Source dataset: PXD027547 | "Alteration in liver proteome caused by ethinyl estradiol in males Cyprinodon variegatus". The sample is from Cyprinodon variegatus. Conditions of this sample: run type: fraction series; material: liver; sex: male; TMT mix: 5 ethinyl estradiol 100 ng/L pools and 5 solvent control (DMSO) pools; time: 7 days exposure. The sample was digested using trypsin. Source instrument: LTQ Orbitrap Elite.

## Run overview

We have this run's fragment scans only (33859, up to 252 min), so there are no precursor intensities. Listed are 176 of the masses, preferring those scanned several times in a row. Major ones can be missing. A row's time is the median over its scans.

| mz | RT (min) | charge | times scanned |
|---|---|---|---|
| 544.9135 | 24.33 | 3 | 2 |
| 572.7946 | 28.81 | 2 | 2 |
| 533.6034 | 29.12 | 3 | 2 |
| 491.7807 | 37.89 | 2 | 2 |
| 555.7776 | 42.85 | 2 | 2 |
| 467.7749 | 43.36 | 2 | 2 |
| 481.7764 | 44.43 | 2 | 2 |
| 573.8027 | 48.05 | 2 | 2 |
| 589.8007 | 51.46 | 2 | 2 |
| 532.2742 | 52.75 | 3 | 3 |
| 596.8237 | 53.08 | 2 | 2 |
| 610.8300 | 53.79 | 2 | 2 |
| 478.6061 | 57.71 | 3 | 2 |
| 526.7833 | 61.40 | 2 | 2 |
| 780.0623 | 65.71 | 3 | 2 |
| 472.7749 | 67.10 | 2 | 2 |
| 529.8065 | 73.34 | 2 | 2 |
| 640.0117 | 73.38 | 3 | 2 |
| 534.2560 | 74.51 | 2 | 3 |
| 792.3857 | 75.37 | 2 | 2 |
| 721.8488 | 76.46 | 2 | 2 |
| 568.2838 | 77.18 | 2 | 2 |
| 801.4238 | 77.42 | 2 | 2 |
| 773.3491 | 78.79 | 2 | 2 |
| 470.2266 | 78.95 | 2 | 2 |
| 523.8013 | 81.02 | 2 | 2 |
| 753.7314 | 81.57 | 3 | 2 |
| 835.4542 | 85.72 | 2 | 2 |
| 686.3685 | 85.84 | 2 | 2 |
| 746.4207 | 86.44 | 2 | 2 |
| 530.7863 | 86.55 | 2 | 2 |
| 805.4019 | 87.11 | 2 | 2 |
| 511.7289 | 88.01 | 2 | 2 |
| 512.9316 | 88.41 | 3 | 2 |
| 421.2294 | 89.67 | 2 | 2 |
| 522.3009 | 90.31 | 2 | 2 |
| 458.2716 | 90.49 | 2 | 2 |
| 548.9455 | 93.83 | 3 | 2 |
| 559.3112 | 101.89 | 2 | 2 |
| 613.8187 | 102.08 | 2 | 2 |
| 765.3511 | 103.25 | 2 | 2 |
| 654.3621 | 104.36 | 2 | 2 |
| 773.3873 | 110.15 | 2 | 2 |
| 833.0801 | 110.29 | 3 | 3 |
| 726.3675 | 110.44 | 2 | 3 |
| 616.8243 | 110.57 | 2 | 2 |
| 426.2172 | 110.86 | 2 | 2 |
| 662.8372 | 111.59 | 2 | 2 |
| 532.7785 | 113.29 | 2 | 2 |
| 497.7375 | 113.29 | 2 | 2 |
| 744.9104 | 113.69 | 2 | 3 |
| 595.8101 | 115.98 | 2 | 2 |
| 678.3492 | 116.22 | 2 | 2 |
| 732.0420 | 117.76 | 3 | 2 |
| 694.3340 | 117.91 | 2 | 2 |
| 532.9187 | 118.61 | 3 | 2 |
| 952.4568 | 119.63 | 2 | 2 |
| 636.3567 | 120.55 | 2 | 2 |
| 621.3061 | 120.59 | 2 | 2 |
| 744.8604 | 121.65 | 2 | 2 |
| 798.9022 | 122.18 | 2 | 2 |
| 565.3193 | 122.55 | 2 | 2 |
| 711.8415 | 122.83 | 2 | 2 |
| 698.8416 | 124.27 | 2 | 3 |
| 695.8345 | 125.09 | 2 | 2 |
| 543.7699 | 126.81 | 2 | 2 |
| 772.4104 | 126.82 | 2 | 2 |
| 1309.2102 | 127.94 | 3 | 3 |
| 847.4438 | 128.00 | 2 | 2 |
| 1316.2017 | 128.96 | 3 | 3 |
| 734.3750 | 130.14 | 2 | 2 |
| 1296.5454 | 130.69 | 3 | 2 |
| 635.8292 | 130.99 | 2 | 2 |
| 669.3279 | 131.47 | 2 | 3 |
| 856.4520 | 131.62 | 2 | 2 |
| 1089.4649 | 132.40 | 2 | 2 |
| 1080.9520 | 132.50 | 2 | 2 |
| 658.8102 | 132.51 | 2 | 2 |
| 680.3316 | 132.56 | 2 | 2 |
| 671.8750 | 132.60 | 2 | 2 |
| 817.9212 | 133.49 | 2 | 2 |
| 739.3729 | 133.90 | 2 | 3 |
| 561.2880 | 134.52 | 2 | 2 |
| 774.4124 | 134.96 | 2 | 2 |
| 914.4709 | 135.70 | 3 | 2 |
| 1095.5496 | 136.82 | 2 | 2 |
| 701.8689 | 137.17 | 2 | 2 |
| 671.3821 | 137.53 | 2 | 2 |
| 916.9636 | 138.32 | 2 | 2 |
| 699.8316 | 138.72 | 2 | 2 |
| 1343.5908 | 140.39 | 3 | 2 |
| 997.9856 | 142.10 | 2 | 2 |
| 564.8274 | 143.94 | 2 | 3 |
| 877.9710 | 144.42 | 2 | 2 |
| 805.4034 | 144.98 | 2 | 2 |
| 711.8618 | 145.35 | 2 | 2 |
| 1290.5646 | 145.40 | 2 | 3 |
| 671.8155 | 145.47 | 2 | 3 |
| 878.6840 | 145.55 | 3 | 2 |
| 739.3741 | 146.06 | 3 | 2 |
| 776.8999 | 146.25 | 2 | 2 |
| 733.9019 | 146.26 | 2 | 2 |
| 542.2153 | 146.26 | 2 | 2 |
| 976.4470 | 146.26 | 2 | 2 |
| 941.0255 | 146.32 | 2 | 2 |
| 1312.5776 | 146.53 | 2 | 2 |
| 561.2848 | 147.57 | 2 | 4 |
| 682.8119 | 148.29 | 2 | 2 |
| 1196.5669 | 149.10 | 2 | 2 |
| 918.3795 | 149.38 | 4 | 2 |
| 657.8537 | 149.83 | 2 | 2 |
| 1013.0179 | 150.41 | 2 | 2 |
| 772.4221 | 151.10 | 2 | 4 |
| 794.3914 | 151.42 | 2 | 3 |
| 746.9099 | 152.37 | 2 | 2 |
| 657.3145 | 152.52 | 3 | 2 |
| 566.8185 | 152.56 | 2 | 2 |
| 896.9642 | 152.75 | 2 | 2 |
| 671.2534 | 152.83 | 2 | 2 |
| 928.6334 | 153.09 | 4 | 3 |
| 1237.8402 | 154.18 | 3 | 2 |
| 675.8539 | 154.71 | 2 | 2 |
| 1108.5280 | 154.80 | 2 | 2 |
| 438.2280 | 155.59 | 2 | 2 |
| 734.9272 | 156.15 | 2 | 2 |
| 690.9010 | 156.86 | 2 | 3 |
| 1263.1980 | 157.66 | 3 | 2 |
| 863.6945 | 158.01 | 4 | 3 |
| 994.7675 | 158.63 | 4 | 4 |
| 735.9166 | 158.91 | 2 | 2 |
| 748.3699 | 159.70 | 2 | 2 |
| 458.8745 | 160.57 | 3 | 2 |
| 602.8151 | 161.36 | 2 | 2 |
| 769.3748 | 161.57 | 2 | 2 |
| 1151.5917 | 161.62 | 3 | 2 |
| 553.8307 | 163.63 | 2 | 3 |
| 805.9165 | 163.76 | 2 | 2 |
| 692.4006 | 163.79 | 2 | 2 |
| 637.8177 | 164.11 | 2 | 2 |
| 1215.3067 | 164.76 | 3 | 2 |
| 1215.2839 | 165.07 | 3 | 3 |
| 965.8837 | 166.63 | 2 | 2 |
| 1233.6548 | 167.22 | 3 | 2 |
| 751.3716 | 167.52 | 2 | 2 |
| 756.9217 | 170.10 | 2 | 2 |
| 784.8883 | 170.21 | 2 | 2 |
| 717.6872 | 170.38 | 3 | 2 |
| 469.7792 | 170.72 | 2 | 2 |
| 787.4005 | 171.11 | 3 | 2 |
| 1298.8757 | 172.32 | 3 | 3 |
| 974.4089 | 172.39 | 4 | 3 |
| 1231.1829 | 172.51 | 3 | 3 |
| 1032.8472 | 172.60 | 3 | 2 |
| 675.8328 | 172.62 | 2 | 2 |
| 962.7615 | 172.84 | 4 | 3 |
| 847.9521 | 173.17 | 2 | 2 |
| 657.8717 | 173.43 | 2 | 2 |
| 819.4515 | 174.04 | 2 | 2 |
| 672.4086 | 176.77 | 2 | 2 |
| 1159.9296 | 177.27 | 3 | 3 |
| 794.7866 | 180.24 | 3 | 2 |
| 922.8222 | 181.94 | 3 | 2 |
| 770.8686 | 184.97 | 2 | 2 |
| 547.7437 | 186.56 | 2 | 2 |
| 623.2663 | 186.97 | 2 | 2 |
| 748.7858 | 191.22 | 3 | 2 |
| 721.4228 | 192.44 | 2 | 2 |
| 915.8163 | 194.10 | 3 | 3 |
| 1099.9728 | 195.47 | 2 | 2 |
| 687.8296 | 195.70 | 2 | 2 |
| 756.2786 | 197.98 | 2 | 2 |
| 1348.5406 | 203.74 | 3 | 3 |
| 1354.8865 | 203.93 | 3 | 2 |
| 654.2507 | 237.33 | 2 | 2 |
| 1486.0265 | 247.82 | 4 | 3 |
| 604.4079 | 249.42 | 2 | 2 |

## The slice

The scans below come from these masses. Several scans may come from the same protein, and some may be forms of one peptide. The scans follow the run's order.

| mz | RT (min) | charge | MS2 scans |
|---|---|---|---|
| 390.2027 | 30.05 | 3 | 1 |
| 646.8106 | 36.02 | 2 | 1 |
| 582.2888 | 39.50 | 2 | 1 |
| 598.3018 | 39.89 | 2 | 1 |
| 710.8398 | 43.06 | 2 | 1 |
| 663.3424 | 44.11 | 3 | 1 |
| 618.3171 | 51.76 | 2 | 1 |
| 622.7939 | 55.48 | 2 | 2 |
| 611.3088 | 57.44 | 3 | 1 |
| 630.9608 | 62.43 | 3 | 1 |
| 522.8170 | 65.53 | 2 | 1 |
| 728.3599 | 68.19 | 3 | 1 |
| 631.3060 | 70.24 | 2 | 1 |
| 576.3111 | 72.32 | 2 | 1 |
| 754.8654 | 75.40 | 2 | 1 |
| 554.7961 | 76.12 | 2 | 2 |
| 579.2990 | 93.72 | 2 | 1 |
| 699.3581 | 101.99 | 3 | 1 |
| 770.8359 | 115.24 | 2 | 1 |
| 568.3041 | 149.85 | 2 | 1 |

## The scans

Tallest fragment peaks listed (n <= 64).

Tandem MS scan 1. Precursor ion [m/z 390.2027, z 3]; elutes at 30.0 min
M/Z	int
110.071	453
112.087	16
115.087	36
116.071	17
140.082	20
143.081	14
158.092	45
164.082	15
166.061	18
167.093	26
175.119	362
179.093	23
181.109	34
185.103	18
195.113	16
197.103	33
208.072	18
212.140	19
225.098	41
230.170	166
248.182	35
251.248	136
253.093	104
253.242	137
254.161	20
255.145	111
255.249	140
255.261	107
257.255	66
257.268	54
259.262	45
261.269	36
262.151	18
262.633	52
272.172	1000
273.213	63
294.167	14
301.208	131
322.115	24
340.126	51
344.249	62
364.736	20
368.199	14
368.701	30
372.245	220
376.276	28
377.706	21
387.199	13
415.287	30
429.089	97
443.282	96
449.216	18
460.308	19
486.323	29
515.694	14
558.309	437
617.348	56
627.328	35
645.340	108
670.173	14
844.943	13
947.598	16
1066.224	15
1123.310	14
Proposed peptide: (+229.16)-AAADSHDPR
Match probability: 0.99
Runners-up: none
Peak assignments:
175.119,y1
272.172,y2
387.199,y3
262.633,y4++
301.208,b1
372.245,b2
443.282,b3
558.309,b4
645.340,b5
449.216,b7++
158.092,y1-NH3
254.161,y2-H2O
255.145,y2-NH3
627.328,b5-H2O
273.213,a1
344.249,a2
415.287,a3
617.348,a5
115.087,int. AA-CO
143.081,int. AA
197.103,int. SH-CO
225.098,int. SH
253.093,int. HD
322.115,int. DSH-H2O
340.126,int. DSH
110.071,Imm-H
112.087,Imm-R-NH3
230.170,cleaved tag

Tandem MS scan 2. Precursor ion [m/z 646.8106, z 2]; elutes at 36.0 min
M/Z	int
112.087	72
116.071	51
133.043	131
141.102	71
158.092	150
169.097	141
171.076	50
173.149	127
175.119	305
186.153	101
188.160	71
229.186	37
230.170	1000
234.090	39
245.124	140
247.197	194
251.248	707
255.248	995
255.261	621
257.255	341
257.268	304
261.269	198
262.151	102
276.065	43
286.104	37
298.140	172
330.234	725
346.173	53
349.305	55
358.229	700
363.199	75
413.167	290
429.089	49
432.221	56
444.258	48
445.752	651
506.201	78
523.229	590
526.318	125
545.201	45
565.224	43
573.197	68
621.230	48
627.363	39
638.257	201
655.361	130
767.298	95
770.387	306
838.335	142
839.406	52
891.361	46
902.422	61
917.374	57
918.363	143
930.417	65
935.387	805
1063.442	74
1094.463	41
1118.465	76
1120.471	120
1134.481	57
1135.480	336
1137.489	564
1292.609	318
Proposed peptide: (+229.16)-QPAEDC(+57.02)TSR
Match probability: 0.99
Runners-up: none
Peak assignments:
175.119,y1
262.151,y2
363.199,y3
523.229,y4
638.257,y5
767.298,y6
838.335,y7
935.387,y8
358.229,b1
526.318,b3
655.361,b4
770.387,b5
930.417,b6
158.092,y1-NH3
245.124,y2-NH3
346.173,y3-NH3
506.201,y4-NH3
621.230,y5-NH3
917.374,y8-H2O
918.363,y8-NH3
330.234,a1
627.363,a4
902.422,a6
1292.609,parent
298.140,int. PAE
413.167,int. PAED
573.197,int. PAEDC(+57.02)
112.087,Imm-R-NH3
133.043,Imm-C(cam)
230.170,cleaved tag

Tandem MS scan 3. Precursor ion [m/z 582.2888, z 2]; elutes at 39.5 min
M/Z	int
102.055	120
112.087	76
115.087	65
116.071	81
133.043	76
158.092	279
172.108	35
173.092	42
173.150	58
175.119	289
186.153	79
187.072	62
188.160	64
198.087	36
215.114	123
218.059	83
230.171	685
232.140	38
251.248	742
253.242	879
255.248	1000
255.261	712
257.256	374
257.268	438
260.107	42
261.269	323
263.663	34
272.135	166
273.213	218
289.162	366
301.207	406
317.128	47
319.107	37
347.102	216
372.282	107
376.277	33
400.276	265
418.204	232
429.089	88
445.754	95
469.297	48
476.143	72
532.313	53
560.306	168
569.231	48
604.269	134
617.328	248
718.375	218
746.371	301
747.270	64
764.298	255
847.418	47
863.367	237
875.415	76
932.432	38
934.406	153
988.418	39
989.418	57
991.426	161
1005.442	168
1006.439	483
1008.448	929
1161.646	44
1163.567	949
Proposed peptide: (+229.16)-AVC(+57.02)GEEGGR
Match probability: 0.99
Runners-up: none
Peak assignments:
175.119,y1
232.140,y2
289.162,y3
418.204,y4
604.269,y6
764.298,y7
863.367,y8
301.207,b1
400.276,b2
560.306,b3
617.328,b4
746.371,b5
875.415,b6
932.432,b7
158.092,y1-NH3
215.114,y2-NH3
272.135,y3-NH3
747.270,y7-NH3
273.213,a1
372.282,a2
532.313,a3
718.375,a5
847.418,a6
1163.567,parent
317.128,int. VC(+57.02)G
347.102,int. C(+57.02)GE
476.143,int. C(+57.02)GEE
102.055,Imm-E
112.087,Imm-R-NH3
133.043,Imm-C(cam)
230.171,cleaved tag

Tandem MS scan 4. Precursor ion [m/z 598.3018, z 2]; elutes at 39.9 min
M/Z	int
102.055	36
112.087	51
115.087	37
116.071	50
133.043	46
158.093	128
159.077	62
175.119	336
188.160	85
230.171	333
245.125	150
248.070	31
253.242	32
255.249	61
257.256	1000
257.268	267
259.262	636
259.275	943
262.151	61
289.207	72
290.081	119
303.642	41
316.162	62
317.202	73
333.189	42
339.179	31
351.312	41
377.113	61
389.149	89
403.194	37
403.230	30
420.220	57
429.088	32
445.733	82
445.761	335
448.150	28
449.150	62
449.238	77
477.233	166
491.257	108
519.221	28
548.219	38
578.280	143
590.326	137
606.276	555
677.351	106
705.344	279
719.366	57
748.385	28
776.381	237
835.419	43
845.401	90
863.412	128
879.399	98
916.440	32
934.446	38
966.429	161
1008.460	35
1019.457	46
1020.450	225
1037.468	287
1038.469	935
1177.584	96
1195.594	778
Proposed peptide: (+229.16)-SC(+57.02)EVASASR
Match probability: 0.99
Runners-up: none
Peak assignments:
175.119,y1
262.151,y2
333.189,y3
420.220,y4
491.257,y5
590.326,y6
719.366,y7
879.399,y8
317.202,b1
477.233,b2
606.276,b3
705.344,b4
776.381,b5
863.412,b6
934.446,b7
158.093,y1-NH3
245.125,y2-NH3
316.162,y3-NH3
403.194,y4-NH3
845.401,b6-H2O
916.440,b7-H2O
289.207,a1
449.238,a2
578.280,a3
677.351,a4
748.385,a5
835.419,a6
1195.594,parent
389.149,int. C(+57.02)EV
102.055,Imm-E
112.087,Imm-R-NH3
133.043,Imm-C(cam)
230.171,cleaved tag

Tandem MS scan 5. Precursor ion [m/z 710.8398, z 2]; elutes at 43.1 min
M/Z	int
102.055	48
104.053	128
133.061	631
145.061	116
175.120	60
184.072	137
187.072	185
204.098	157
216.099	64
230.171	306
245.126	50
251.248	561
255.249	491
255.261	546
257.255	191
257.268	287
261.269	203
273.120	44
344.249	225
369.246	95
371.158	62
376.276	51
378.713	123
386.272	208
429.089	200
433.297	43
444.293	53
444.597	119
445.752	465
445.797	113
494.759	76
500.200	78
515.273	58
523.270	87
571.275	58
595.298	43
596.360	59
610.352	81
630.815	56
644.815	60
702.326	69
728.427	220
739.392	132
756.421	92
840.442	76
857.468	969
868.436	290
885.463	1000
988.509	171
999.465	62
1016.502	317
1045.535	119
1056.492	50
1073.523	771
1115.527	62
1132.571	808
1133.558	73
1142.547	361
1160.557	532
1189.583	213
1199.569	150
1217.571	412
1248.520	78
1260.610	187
Proposed peptide: (+229.16)-RPSGEEMGSGAN
Match probability: 0.99
Runners-up: none
Peak assignments:
133.061,y1
204.098,y2
386.272,b1
756.421,b5
885.463,b6
1016.502,b7
1073.523,b8
1160.557,b9
1217.571,b10
644.815,b11++
187.072,y2-NH3
610.352,b4-NH3
739.392,b5-NH3
868.436,b6-NH3
1056.492,b8-NH3
1142.547,b9-H2O
1199.569,b10-H2O
728.427,a5
857.468,a6
988.509,a7
1045.535,a8
1189.583,a10
702.326,parent-NH3++
145.061,int. SG
216.099,int. SGA
273.120,int. GSGA
371.158,int. PSGE
500.200,int. PSGEE
102.055,Imm-E
104.053,Imm-M
230.171,cleaved tag

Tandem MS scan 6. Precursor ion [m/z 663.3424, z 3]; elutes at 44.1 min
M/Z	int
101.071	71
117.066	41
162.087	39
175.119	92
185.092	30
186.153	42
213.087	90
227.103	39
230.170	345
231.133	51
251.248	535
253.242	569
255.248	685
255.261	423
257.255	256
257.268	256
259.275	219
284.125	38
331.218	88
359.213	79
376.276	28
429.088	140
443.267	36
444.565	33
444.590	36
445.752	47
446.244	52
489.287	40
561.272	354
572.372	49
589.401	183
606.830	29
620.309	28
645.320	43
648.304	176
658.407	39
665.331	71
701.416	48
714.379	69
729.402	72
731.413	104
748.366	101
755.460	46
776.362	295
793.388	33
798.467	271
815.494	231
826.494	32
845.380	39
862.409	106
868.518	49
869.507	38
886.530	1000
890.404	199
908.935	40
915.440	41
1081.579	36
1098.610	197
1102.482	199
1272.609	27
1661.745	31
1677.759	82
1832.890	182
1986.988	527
Proposed peptide: (+229.16)-ESDSQNPDAPEGK(+229.16)R
Match probability: 0.99
Runners-up: none
Peak assignments:
175.119,y1
589.401,y3
815.494,y5
886.530,y6
1098.610,y8
606.830,y9++
714.379,y11++
359.213,b1
446.244,b2
561.272,b3
648.304,b4
776.362,b5
890.404,b6
1102.482,b8
572.372,y3-NH3
701.416,y4-NH3
798.467,y5-NH3
868.518,y6-H2O
869.507,y6-NH3
1081.579,y8-NH3
331.218,a1
620.309,a4
748.366,a5
862.409,a6
284.125,int. PDA
101.071,Imm-Q
230.170,cleaved tag

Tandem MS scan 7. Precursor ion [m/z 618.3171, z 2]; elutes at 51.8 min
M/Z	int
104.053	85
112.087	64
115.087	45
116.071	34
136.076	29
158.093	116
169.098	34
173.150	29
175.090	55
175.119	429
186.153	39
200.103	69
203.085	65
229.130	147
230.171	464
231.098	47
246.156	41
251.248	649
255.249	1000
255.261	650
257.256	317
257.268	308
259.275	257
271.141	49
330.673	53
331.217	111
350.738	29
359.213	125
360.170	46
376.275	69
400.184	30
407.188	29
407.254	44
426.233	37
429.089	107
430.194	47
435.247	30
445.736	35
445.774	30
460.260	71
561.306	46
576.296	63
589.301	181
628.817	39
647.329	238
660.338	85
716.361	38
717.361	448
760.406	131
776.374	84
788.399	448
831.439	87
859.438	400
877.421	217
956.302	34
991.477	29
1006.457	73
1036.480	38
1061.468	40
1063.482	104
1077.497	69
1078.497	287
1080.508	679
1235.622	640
Proposed peptide: (+229.16)-ETEAGAAMAR
Match probability: 0.99
Runners-up: none
Peak assignments:
175.119,y1
246.156,y2
576.296,y6
647.329,y7
776.374,y8
877.421,y9
359.213,b1
460.260,b2
589.301,b3
660.338,b4
717.361,b5
788.399,b6
859.438,b7
158.093,y1-NH3
229.130,y2-NH3
360.170,y3-NH3
331.217,a1
561.306,a3
760.406,a6
831.439,a7
1235.622,parent
200.103,int. AGA
271.141,int. AGAA
104.053,Imm-M
112.087,Imm-R-NH3
230.171,cleaved tag

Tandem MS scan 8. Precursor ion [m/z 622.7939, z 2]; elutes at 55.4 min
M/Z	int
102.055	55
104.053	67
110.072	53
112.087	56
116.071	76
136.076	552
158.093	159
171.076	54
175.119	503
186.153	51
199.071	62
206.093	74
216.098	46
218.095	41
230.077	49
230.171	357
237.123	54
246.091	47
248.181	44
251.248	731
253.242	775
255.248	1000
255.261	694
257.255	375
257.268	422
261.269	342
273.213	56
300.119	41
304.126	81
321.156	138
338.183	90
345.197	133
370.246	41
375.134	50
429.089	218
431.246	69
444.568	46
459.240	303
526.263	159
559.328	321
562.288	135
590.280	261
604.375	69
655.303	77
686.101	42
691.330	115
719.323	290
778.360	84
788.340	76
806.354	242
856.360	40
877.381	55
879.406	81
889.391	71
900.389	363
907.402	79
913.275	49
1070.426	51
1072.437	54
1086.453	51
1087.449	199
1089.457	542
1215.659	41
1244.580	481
Proposed peptide: (+229.16)-DNMESTYR
Match probability: 0.99
Runners-up: none
Peak assignments:
175.119,y1
338.183,y2
526.263,y4
655.303,y5
900.389,y7
345.197,b1
459.240,b2
590.280,b3
719.323,b4
806.354,b5
907.402,b6
158.093,y1-NH3
321.156,y2-NH3
788.340,b5-H2O
889.391,b6-H2O
431.246,a2
562.288,a3
691.330,a4
778.360,a5
879.406,a6
1244.580,parent
375.134,int. NME
102.055,Imm-E
104.053,Imm-M
112.087,Imm-R-NH3
136.076,Imm-Y
230.171,cleaved tag

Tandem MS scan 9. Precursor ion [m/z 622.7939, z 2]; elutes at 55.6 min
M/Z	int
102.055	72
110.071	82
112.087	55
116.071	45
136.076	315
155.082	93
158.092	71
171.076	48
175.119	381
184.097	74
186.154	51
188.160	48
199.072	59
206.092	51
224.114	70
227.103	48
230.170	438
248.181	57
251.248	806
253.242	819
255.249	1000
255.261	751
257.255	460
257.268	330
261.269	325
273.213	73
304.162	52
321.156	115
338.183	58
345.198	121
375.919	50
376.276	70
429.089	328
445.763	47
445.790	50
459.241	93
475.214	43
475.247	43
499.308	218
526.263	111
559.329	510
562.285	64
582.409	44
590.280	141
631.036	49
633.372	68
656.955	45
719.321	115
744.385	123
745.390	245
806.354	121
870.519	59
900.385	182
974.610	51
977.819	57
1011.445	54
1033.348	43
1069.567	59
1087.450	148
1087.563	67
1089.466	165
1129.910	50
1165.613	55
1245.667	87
The same precursor as scan 8 and at about the same time. Recurring here: scan 8's b2, b3, b4, b5, y1, y2, y4 and y7.
Proposed peptide: (+229.16)-DNMESTYR
Match probability: 0.99
Runners-up: none
Peak assignments:
175.119,y1
338.183,y2
526.263,y4
900.385,y7
345.198,b1
459.241,b2
590.280,b3
719.321,b4
806.354,b5
158.092,y1-NH3
321.156,y2-NH3
562.285,a3
102.055,Imm-E
112.087,Imm-R-NH3
136.076,Imm-Y
230.170,cleaved tag

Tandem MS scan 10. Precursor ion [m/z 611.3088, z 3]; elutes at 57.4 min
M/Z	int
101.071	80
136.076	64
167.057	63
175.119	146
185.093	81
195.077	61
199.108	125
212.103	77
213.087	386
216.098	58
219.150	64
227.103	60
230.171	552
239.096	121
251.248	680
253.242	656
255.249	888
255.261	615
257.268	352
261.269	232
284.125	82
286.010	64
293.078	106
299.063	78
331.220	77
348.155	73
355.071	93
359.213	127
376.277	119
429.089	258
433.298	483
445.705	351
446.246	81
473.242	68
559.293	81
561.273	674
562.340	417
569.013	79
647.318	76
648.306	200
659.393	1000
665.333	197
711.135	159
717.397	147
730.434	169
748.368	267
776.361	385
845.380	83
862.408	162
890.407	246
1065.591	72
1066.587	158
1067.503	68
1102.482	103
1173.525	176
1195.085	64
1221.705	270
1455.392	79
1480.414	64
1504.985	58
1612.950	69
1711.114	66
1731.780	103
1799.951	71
Against scan 6, this peptide measures about 156.10 Da lighter. Shared peaks include that scan's b1, b2, b3, b4, b5, b6 and b8. Moved by the same mass: that scan's y3 to 433.298 (y2 here), y5 to 659.393 (y4 here), y6 to 730.434 (y5 here).
Proposed peptide: (+229.16)-ESDSQNPDAPEGK(+229.16)
Match probability: 0.99
Runners-up: none
Peak assignments:
376.277,y1
433.298,y2
562.340,y3
659.393,y4
730.434,y5
359.213,b1
446.246,b2
561.273,b3
648.306,b4
776.361,b5
890.407,b6
1102.482,b8
1173.525,b9
331.220,a1
748.368,a5
862.408,a6
284.125,int. PDA
101.071,Imm-Q
230.171,cleaved tag

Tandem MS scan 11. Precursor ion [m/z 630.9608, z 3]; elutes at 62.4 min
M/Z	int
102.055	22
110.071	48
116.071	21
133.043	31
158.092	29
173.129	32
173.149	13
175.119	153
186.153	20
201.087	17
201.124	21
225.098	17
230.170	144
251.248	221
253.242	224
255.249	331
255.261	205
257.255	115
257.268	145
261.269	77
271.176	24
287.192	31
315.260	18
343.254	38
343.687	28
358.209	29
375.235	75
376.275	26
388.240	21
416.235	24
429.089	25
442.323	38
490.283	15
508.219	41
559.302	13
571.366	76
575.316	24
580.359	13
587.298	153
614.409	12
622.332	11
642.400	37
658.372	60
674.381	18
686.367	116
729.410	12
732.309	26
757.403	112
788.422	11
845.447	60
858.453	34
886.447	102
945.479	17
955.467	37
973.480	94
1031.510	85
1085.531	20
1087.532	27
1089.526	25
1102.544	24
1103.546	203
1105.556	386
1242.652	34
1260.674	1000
Proposed peptide: (+229.16)-LVEAC(+57.02)NDQSHSMDR
Match probability: 0.90
Runners-up: none
Peak assignments:
175.119,y1
508.219,y4
732.309,y6
343.254,b1
442.323,b2
571.366,b3
642.400,b4
1031.510,b7
158.092,y1-NH3
315.260,a1
614.409,a4
102.055,Imm-E
110.071,Imm-H
133.043,Imm-C(cam)
230.170,cleaved tag
Probable second peptide in the scan: (+229.16)-GEGNVAESIR (2+), giving y3 375.235, b2 416.235, y5 575.316, b4 587.298, y6 674.381, b5 686.367, b6 757.403, y7 788.422, y8 845.447, b7 886.447, b8 973.480

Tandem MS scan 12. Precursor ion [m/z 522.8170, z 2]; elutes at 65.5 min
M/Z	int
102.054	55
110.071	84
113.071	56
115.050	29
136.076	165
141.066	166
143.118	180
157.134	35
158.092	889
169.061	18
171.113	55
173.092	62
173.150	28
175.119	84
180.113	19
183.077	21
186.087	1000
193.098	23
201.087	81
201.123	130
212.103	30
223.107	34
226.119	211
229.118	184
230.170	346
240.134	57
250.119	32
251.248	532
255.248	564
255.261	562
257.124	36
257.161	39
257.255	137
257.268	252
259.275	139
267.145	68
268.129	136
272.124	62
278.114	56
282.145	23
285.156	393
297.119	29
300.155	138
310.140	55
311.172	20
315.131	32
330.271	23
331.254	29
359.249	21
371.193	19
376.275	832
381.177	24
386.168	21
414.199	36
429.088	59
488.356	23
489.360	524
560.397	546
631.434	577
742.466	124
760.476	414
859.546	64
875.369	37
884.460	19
Proposed peptide: NAVEAAIK(+229.16)
Match probability: 0.99
Runners-up: none
Peak assignments:
376.275,y1
489.360,y2
560.397,y3
631.434,y4
760.476,y5
859.546,y6
186.087,b2
285.156,b3
414.199,b4
359.249,y1-NH3
742.466,y5-H2O
169.061,b2-NH3
267.145,b3-H2O
268.129,b3-NH3
158.092,a2
257.161,a3
143.118,int. AV-CO
171.113,int. AV
173.092,int. EA-CO
183.077,int. EA-H2O
201.087,int. EA
201.123,int. VE-CO
229.118,int. VE
272.124,int. EAA
282.145,int. AVE-H2O
300.155,int. AVE
371.193,int. AVEA
102.054,Imm-E
230.170,cleaved tag

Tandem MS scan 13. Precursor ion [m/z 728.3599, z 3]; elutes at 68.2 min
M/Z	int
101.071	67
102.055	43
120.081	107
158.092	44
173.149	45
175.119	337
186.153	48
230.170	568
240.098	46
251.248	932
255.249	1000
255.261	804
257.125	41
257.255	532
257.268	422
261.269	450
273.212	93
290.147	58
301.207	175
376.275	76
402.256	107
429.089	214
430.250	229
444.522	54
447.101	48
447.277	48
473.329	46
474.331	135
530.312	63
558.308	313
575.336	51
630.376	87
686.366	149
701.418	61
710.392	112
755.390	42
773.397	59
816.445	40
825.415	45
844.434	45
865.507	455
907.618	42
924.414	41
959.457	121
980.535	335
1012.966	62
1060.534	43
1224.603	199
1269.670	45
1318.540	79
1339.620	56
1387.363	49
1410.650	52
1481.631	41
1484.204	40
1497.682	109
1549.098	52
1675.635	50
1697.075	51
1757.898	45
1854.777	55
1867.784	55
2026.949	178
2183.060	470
Proposed peptide: (+229.16)-AEQQSADEDDFAK(+229.16)DR
Match probability: 0.99
Runners-up: none
Peak assignments:
175.119,y1
290.147,y2
865.507,y5
980.535,y6
1224.603,y8
1339.620,y9
1497.682,y11
301.207,b1
430.250,b2
558.308,b3
686.366,b4
773.397,b5
844.434,b6
959.457,b7
158.092,y1-NH3
630.376,y3-NH3
701.418,y4-NH3
755.390,b5-H2O
273.212,a1
402.256,a2
530.312,a3
816.445,a6
2183.060,parent
101.071,Imm-Q
102.055,Imm-E
120.081,Imm-F
230.170,cleaved tag

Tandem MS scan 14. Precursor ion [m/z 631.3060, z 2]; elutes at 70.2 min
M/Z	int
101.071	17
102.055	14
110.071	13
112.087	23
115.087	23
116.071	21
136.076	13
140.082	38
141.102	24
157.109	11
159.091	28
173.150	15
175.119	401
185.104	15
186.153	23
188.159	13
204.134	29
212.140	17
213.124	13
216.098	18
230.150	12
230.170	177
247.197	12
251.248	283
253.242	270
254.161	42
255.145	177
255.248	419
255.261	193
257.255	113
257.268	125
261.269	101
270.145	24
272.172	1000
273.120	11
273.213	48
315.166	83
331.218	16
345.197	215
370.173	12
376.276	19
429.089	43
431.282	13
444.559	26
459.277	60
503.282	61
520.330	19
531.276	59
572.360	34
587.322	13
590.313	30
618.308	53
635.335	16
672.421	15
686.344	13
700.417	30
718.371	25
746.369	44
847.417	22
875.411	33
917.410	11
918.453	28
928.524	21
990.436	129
Proposed peptide: (+229.16)-DWSQEDPR
Match probability: 0.90
Runners-up: none
Peak assignments:
175.119,y1
272.172,y2
917.410,y7
345.197,b1
531.276,b2
618.308,b3
746.369,b4
875.411,b5
990.436,b6
157.109,y1-H2O
254.161,y2-H2O
255.145,y2-NH3
370.173,y3-NH3
503.282,a2
590.313,a3
718.371,a4
847.417,a5
216.098,int. SQ
101.071,Imm-Q
102.055,Imm-E
112.087,Imm-R-NH3
159.091,Imm-W
230.170,cleaved tag

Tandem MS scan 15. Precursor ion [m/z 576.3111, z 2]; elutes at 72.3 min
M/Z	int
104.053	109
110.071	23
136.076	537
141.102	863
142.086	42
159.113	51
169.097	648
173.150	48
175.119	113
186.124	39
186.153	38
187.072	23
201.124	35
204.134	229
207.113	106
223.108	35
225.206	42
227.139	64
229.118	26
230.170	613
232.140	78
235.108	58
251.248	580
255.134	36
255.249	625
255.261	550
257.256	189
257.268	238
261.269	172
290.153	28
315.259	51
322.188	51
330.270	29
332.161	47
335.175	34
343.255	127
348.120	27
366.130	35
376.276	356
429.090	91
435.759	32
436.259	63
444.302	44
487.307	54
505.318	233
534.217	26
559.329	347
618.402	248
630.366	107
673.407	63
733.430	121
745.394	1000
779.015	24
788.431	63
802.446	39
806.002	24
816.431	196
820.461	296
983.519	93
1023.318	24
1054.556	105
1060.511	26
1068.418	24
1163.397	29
Proposed peptide: PAYSDLEK(+229.16)
Match probability: 0.99
Runners-up: none
Peak assignments:
376.276,y1
505.318,y2
618.402,y3
733.430,y4
820.461,y5
983.519,y6
1054.556,y7
169.097,b2
332.161,b3
534.217,b5
487.307,y2-H2O
802.446,y5-H2O
141.102,a2
348.120,int. YSD-H2O
366.130,int. YSD
136.076,Imm-Y
230.170,cleaved tag

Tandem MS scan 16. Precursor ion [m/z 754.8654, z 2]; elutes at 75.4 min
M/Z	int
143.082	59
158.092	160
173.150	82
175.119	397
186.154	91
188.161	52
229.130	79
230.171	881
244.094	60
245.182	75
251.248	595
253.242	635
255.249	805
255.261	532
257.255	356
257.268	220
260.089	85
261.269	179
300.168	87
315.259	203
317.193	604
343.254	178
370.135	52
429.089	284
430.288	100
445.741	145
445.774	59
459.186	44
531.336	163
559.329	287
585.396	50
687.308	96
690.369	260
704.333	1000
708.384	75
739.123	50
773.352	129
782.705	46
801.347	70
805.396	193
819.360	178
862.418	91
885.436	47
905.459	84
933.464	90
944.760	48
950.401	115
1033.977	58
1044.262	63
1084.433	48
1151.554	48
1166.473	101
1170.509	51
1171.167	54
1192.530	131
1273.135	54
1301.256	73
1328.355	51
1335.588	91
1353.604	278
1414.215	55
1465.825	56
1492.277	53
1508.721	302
Proposed peptide: (+229.16)-LSEMN(+0.98)GASGDAAR
Match probability: 0.99
Runners-up: none
Peak assignments:
175.119,y1
317.193,y3
704.333,y8
819.360,y9
950.401,y10
1166.473,y12
343.254,b1
430.288,b2
559.329,b3
690.369,b4
805.396,b5
862.418,b6
1192.530,b10
158.092,y1-NH3
229.130,y2-NH3
300.168,y3-NH3
687.308,y8-NH3
801.347,y9-H2O
315.259,a1
531.336,a3
1508.721,parent
244.094,int. N(+0.98)GA
260.089,int. SGD
230.171,cleaved tag

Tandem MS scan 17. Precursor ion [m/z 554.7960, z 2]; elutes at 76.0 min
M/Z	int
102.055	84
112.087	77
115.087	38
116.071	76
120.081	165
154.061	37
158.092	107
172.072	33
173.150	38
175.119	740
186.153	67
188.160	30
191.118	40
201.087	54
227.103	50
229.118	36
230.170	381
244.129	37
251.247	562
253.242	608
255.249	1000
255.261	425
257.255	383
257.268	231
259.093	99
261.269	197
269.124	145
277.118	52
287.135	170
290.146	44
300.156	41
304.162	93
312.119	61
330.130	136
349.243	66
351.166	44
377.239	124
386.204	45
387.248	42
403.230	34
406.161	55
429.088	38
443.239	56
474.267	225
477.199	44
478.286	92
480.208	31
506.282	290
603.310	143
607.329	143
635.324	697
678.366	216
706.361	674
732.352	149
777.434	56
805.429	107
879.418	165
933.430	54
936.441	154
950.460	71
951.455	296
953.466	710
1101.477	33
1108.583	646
Proposed peptide: (+229.16)-FEEAVER
Match probability: 0.99
Runners-up: none
Peak assignments:
175.119,y1
304.162,y2
403.230,y3
474.267,y4
603.310,y5
732.352,y6
377.239,b1
506.282,b2
635.324,b3
706.361,b4
805.429,b5
158.092,y1-NH3
287.135,y2-NH3
386.204,y3-NH3
349.243,a1
478.286,a2
607.329,a3
678.366,a4
777.434,a5
1108.583,parent
300.156,int. EAV
312.119,int. EEA-H2O
330.130,int. EEA
102.055,Imm-E
112.087,Imm-R-NH3
120.081,Imm-F
230.170,cleaved tag

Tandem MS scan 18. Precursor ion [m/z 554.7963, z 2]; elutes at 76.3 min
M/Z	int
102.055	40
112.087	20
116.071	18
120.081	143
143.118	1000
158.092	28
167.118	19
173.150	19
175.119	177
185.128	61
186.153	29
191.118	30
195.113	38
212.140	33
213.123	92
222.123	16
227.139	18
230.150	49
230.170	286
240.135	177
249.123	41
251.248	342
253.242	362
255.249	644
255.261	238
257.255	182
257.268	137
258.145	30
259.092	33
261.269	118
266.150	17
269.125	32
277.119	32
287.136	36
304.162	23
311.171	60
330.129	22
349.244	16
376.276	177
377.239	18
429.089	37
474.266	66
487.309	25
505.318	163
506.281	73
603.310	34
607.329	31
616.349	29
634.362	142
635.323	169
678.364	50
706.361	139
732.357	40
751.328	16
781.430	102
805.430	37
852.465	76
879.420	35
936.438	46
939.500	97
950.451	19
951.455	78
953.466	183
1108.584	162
The same precursor as scan 17 and at about the same time. The peaks in common include scan 17's b3, b4, b5, y1, y2, y4, y5 and y6.
Proposed peptide: (+229.16)-FEEAVER
Match probability: 0.98
Runners-up: none
Peak assignments:
175.119,y1
304.162,y2
474.266,y4
603.310,y5
732.357,y6
377.239,b1
506.281,b2
635.323,b3
706.361,b4
805.430,b5
158.092,y1-NH3
287.136,y2-NH3
349.244,a1
607.329,a3
678.364,a4
1108.584,parent
102.055,Imm-E
112.087,Imm-R-NH3
120.081,Imm-F
230.170,cleaved tag

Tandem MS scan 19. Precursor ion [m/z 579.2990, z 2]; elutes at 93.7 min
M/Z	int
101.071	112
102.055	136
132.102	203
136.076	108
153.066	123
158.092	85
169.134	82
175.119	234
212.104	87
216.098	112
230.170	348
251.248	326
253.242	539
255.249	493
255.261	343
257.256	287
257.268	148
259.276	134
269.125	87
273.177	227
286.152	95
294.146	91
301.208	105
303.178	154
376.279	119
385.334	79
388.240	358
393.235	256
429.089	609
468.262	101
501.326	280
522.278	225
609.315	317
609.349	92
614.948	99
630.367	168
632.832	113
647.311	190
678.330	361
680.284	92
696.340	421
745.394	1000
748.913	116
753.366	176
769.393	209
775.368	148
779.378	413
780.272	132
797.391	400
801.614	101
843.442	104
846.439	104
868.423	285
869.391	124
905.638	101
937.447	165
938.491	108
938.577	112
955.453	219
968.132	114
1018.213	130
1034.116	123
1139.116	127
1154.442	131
Proposed peptide: (+229.16)-YESSTASAL
Match probability: 0.99
Runners-up: none
Peak assignments:
132.102,y1
393.235,b1
522.278,b2
609.315,b3
696.340,b4
797.391,b5
868.423,b6
955.453,b7
678.330,b4-H2O
779.378,b5-H2O
937.447,b7-H2O
769.393,a5
102.055,Imm-E
136.076,Imm-Y
230.170,cleaved tag

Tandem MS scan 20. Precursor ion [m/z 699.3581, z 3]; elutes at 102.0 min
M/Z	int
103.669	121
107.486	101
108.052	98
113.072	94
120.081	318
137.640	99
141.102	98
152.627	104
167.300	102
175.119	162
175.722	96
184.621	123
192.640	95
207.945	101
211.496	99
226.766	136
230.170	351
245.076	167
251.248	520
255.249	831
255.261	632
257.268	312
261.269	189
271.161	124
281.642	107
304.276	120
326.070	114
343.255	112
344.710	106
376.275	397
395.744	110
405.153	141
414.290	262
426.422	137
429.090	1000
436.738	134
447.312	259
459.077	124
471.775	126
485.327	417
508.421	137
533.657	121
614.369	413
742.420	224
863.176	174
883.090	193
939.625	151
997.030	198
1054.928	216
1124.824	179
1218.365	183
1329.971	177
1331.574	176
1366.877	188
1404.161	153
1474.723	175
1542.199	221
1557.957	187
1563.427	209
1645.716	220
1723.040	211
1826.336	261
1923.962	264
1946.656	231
Proposed peptide: (+229.16)-LAAEQQSADEDDFAK(+229.16)
Match probability: 0.90
Runners-up: none
Peak assignments:
376.275,y1
447.312,y2
343.255,b1
414.290,b2
485.327,b3
614.369,b4
742.420,b5
120.081,Imm-F
230.170,cleaved tag

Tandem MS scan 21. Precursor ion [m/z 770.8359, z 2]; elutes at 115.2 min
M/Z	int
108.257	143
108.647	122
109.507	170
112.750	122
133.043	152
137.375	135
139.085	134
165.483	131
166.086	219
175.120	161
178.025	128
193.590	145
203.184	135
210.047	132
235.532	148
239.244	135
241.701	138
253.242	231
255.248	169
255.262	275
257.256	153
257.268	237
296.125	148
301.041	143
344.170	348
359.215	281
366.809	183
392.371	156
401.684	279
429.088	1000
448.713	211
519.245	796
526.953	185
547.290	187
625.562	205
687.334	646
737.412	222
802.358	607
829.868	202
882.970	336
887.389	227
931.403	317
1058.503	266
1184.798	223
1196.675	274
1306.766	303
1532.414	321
Proposed peptide: (+229.16)-EC(+57.02)PADEC(+57.02)GAGVF
Match probability: 0.99
Runners-up: none
Peak assignments:
166.086,y1
359.215,b1
519.245,b2
687.334,b4
802.358,b5
931.403,b6
133.043,Imm-C(cam)

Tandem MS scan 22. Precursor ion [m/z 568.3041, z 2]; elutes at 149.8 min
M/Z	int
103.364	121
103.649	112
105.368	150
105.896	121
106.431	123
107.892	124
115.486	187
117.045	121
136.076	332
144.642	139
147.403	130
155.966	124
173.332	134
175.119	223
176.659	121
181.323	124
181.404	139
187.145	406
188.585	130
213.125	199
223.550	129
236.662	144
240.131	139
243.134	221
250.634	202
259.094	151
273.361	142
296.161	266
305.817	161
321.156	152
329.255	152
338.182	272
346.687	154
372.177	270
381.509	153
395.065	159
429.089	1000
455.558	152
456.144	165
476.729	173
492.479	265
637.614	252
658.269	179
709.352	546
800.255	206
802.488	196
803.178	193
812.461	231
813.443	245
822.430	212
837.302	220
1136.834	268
Proposed peptide: (+42.01)-AVTIEELYR
Match probability: 0.99
Runners-up: none
Peak assignments:
175.119,y1
338.182,y2
709.352,y5
822.430,y6
213.125,b2
321.156,y2-NH3
296.161,b3-H2O
372.177,int. IEE
136.076,Imm-Y

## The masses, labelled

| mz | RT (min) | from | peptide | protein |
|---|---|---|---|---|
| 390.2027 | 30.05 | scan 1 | (+229.16)-AAADSHDPR | EPS8L2 |
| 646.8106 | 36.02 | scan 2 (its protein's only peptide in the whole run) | (+229.16)-QPAEDC(+57.02)TSR | 5-formyltetrahydrofolate cyclo-ligase (A0A3Q2DNC6) (rests on one peptide) |
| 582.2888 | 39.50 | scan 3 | (+229.16)-AVC(+57.02)GEEGGR | EPS8L2 |
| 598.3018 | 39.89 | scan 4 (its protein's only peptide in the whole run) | (+229.16)-SC(+57.02)EVASASR | Zona pellucida sperm-binding protein 4 (A0A3Q2FKU6) (rests on one peptide) |
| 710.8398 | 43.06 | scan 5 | (+229.16)-RPSGEEMGSGAN | Apoptosis inhibitor 5 (A0A3Q2DYM0) |
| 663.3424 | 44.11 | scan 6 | (+229.16)-ESDSQNPDAPEGK(+229.16)R | Coatomer subunit alpha (A0A3Q2DRP1) |
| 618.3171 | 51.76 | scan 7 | (+229.16)-ETEAGAAMAR | Lamin B1 (A0A3Q2D1P1) |
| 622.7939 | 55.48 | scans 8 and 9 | (+229.16)-DNMESTYR | Lamin B1 (A0A3Q2D1P1) |
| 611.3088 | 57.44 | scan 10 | (+229.16)-ESDSQNPDAPEGK(+229.16) | Coatomer subunit alpha (A0A3Q2DRP1) |
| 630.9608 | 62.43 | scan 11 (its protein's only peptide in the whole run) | (+229.16)-LVEAC(+57.02)NDQSHSMDR | Myotubularin-related protein 9 (A0A3Q2FKM6) (rests on one peptide) |
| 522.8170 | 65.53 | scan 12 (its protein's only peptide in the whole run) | NAVEAAIK(+229.16) | Aldehyde dehydrogenase 16 family, member A1 (A0A3Q2FW60) (rests on one peptide) |
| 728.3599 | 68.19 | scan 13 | (+229.16)-AEQQSADEDDFAK(+229.16)DR | Aspartate--tRNA ligase, cytoplasmic (A0A3Q2CH56) |
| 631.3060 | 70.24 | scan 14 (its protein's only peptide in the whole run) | (+229.16)-DWSQEDPR | SUCLA2 (rests on one peptide) |
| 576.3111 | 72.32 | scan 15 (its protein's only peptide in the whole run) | PAYSDLEK(+229.16) | Protein S100-A14-like (A0A3Q2EJB7) (rests on one peptide) |
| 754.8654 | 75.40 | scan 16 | (+229.16)-LSEMN(+0.98)GASGDAAR | Lamin B1 (A0A3Q2D1P1) |
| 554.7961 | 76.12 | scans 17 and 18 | (+229.16)-FEEAVER | Coatomer subunit alpha (A0A3Q2DRP1) |
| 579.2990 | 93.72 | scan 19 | (+229.16)-YESSTASAL | Small ribosomal subunit protein uS15 (A0A3Q2D2B5) |
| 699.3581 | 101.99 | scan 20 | (+229.16)-LAAEQQSADEDDFAK(+229.16) | Aspartate--tRNA ligase, cytoplasmic (A0A3Q2CH56) |
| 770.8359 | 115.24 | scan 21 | (+229.16)-EC(+57.02)PADEC(+57.02)GAGVF | Ubiquitin-ribosomal protein eS31 fusion protein (A0A3Q2CF72) |
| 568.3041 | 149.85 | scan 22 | (+42.01)-AVTIEELYR | Apoptosis inhibitor 5 (A0A3Q2DYM0) |

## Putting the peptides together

- Scans 1 and 3: 2 peptides of EPS8 signaling adaptor L2 (EPS8L2, A0A3Q2DR17). These scans cover residues 217-225 and 633-641 of its 680 residues.
- Scans 5 and 22: 2 peptides of Apoptosis inhibitor 5 (A0A3Q2DYM0). These scans cover residues 2-10 and 457-468 of its 527 residues.
- Scans 6, 10, 17 and 18: 3 peptides of Coatomer subunit alpha (A0A3Q2DRP1). These scans cover residues 399-412 and 1020-1026 of its 1222 residues.
- Scans 7, 8, 9 and 16: 3 peptides of Lamin B1 (A0A3Q2D1P1). These scans cover residues 122-131, 259-266 and 275-287 of its 578 residues.
- Scans 13 and 20: 2 peptides of Aspartate--tRNA ligase, cytoplasmic (A0A3Q2CH56). These scans cover residues 42-58 of its 531 residues.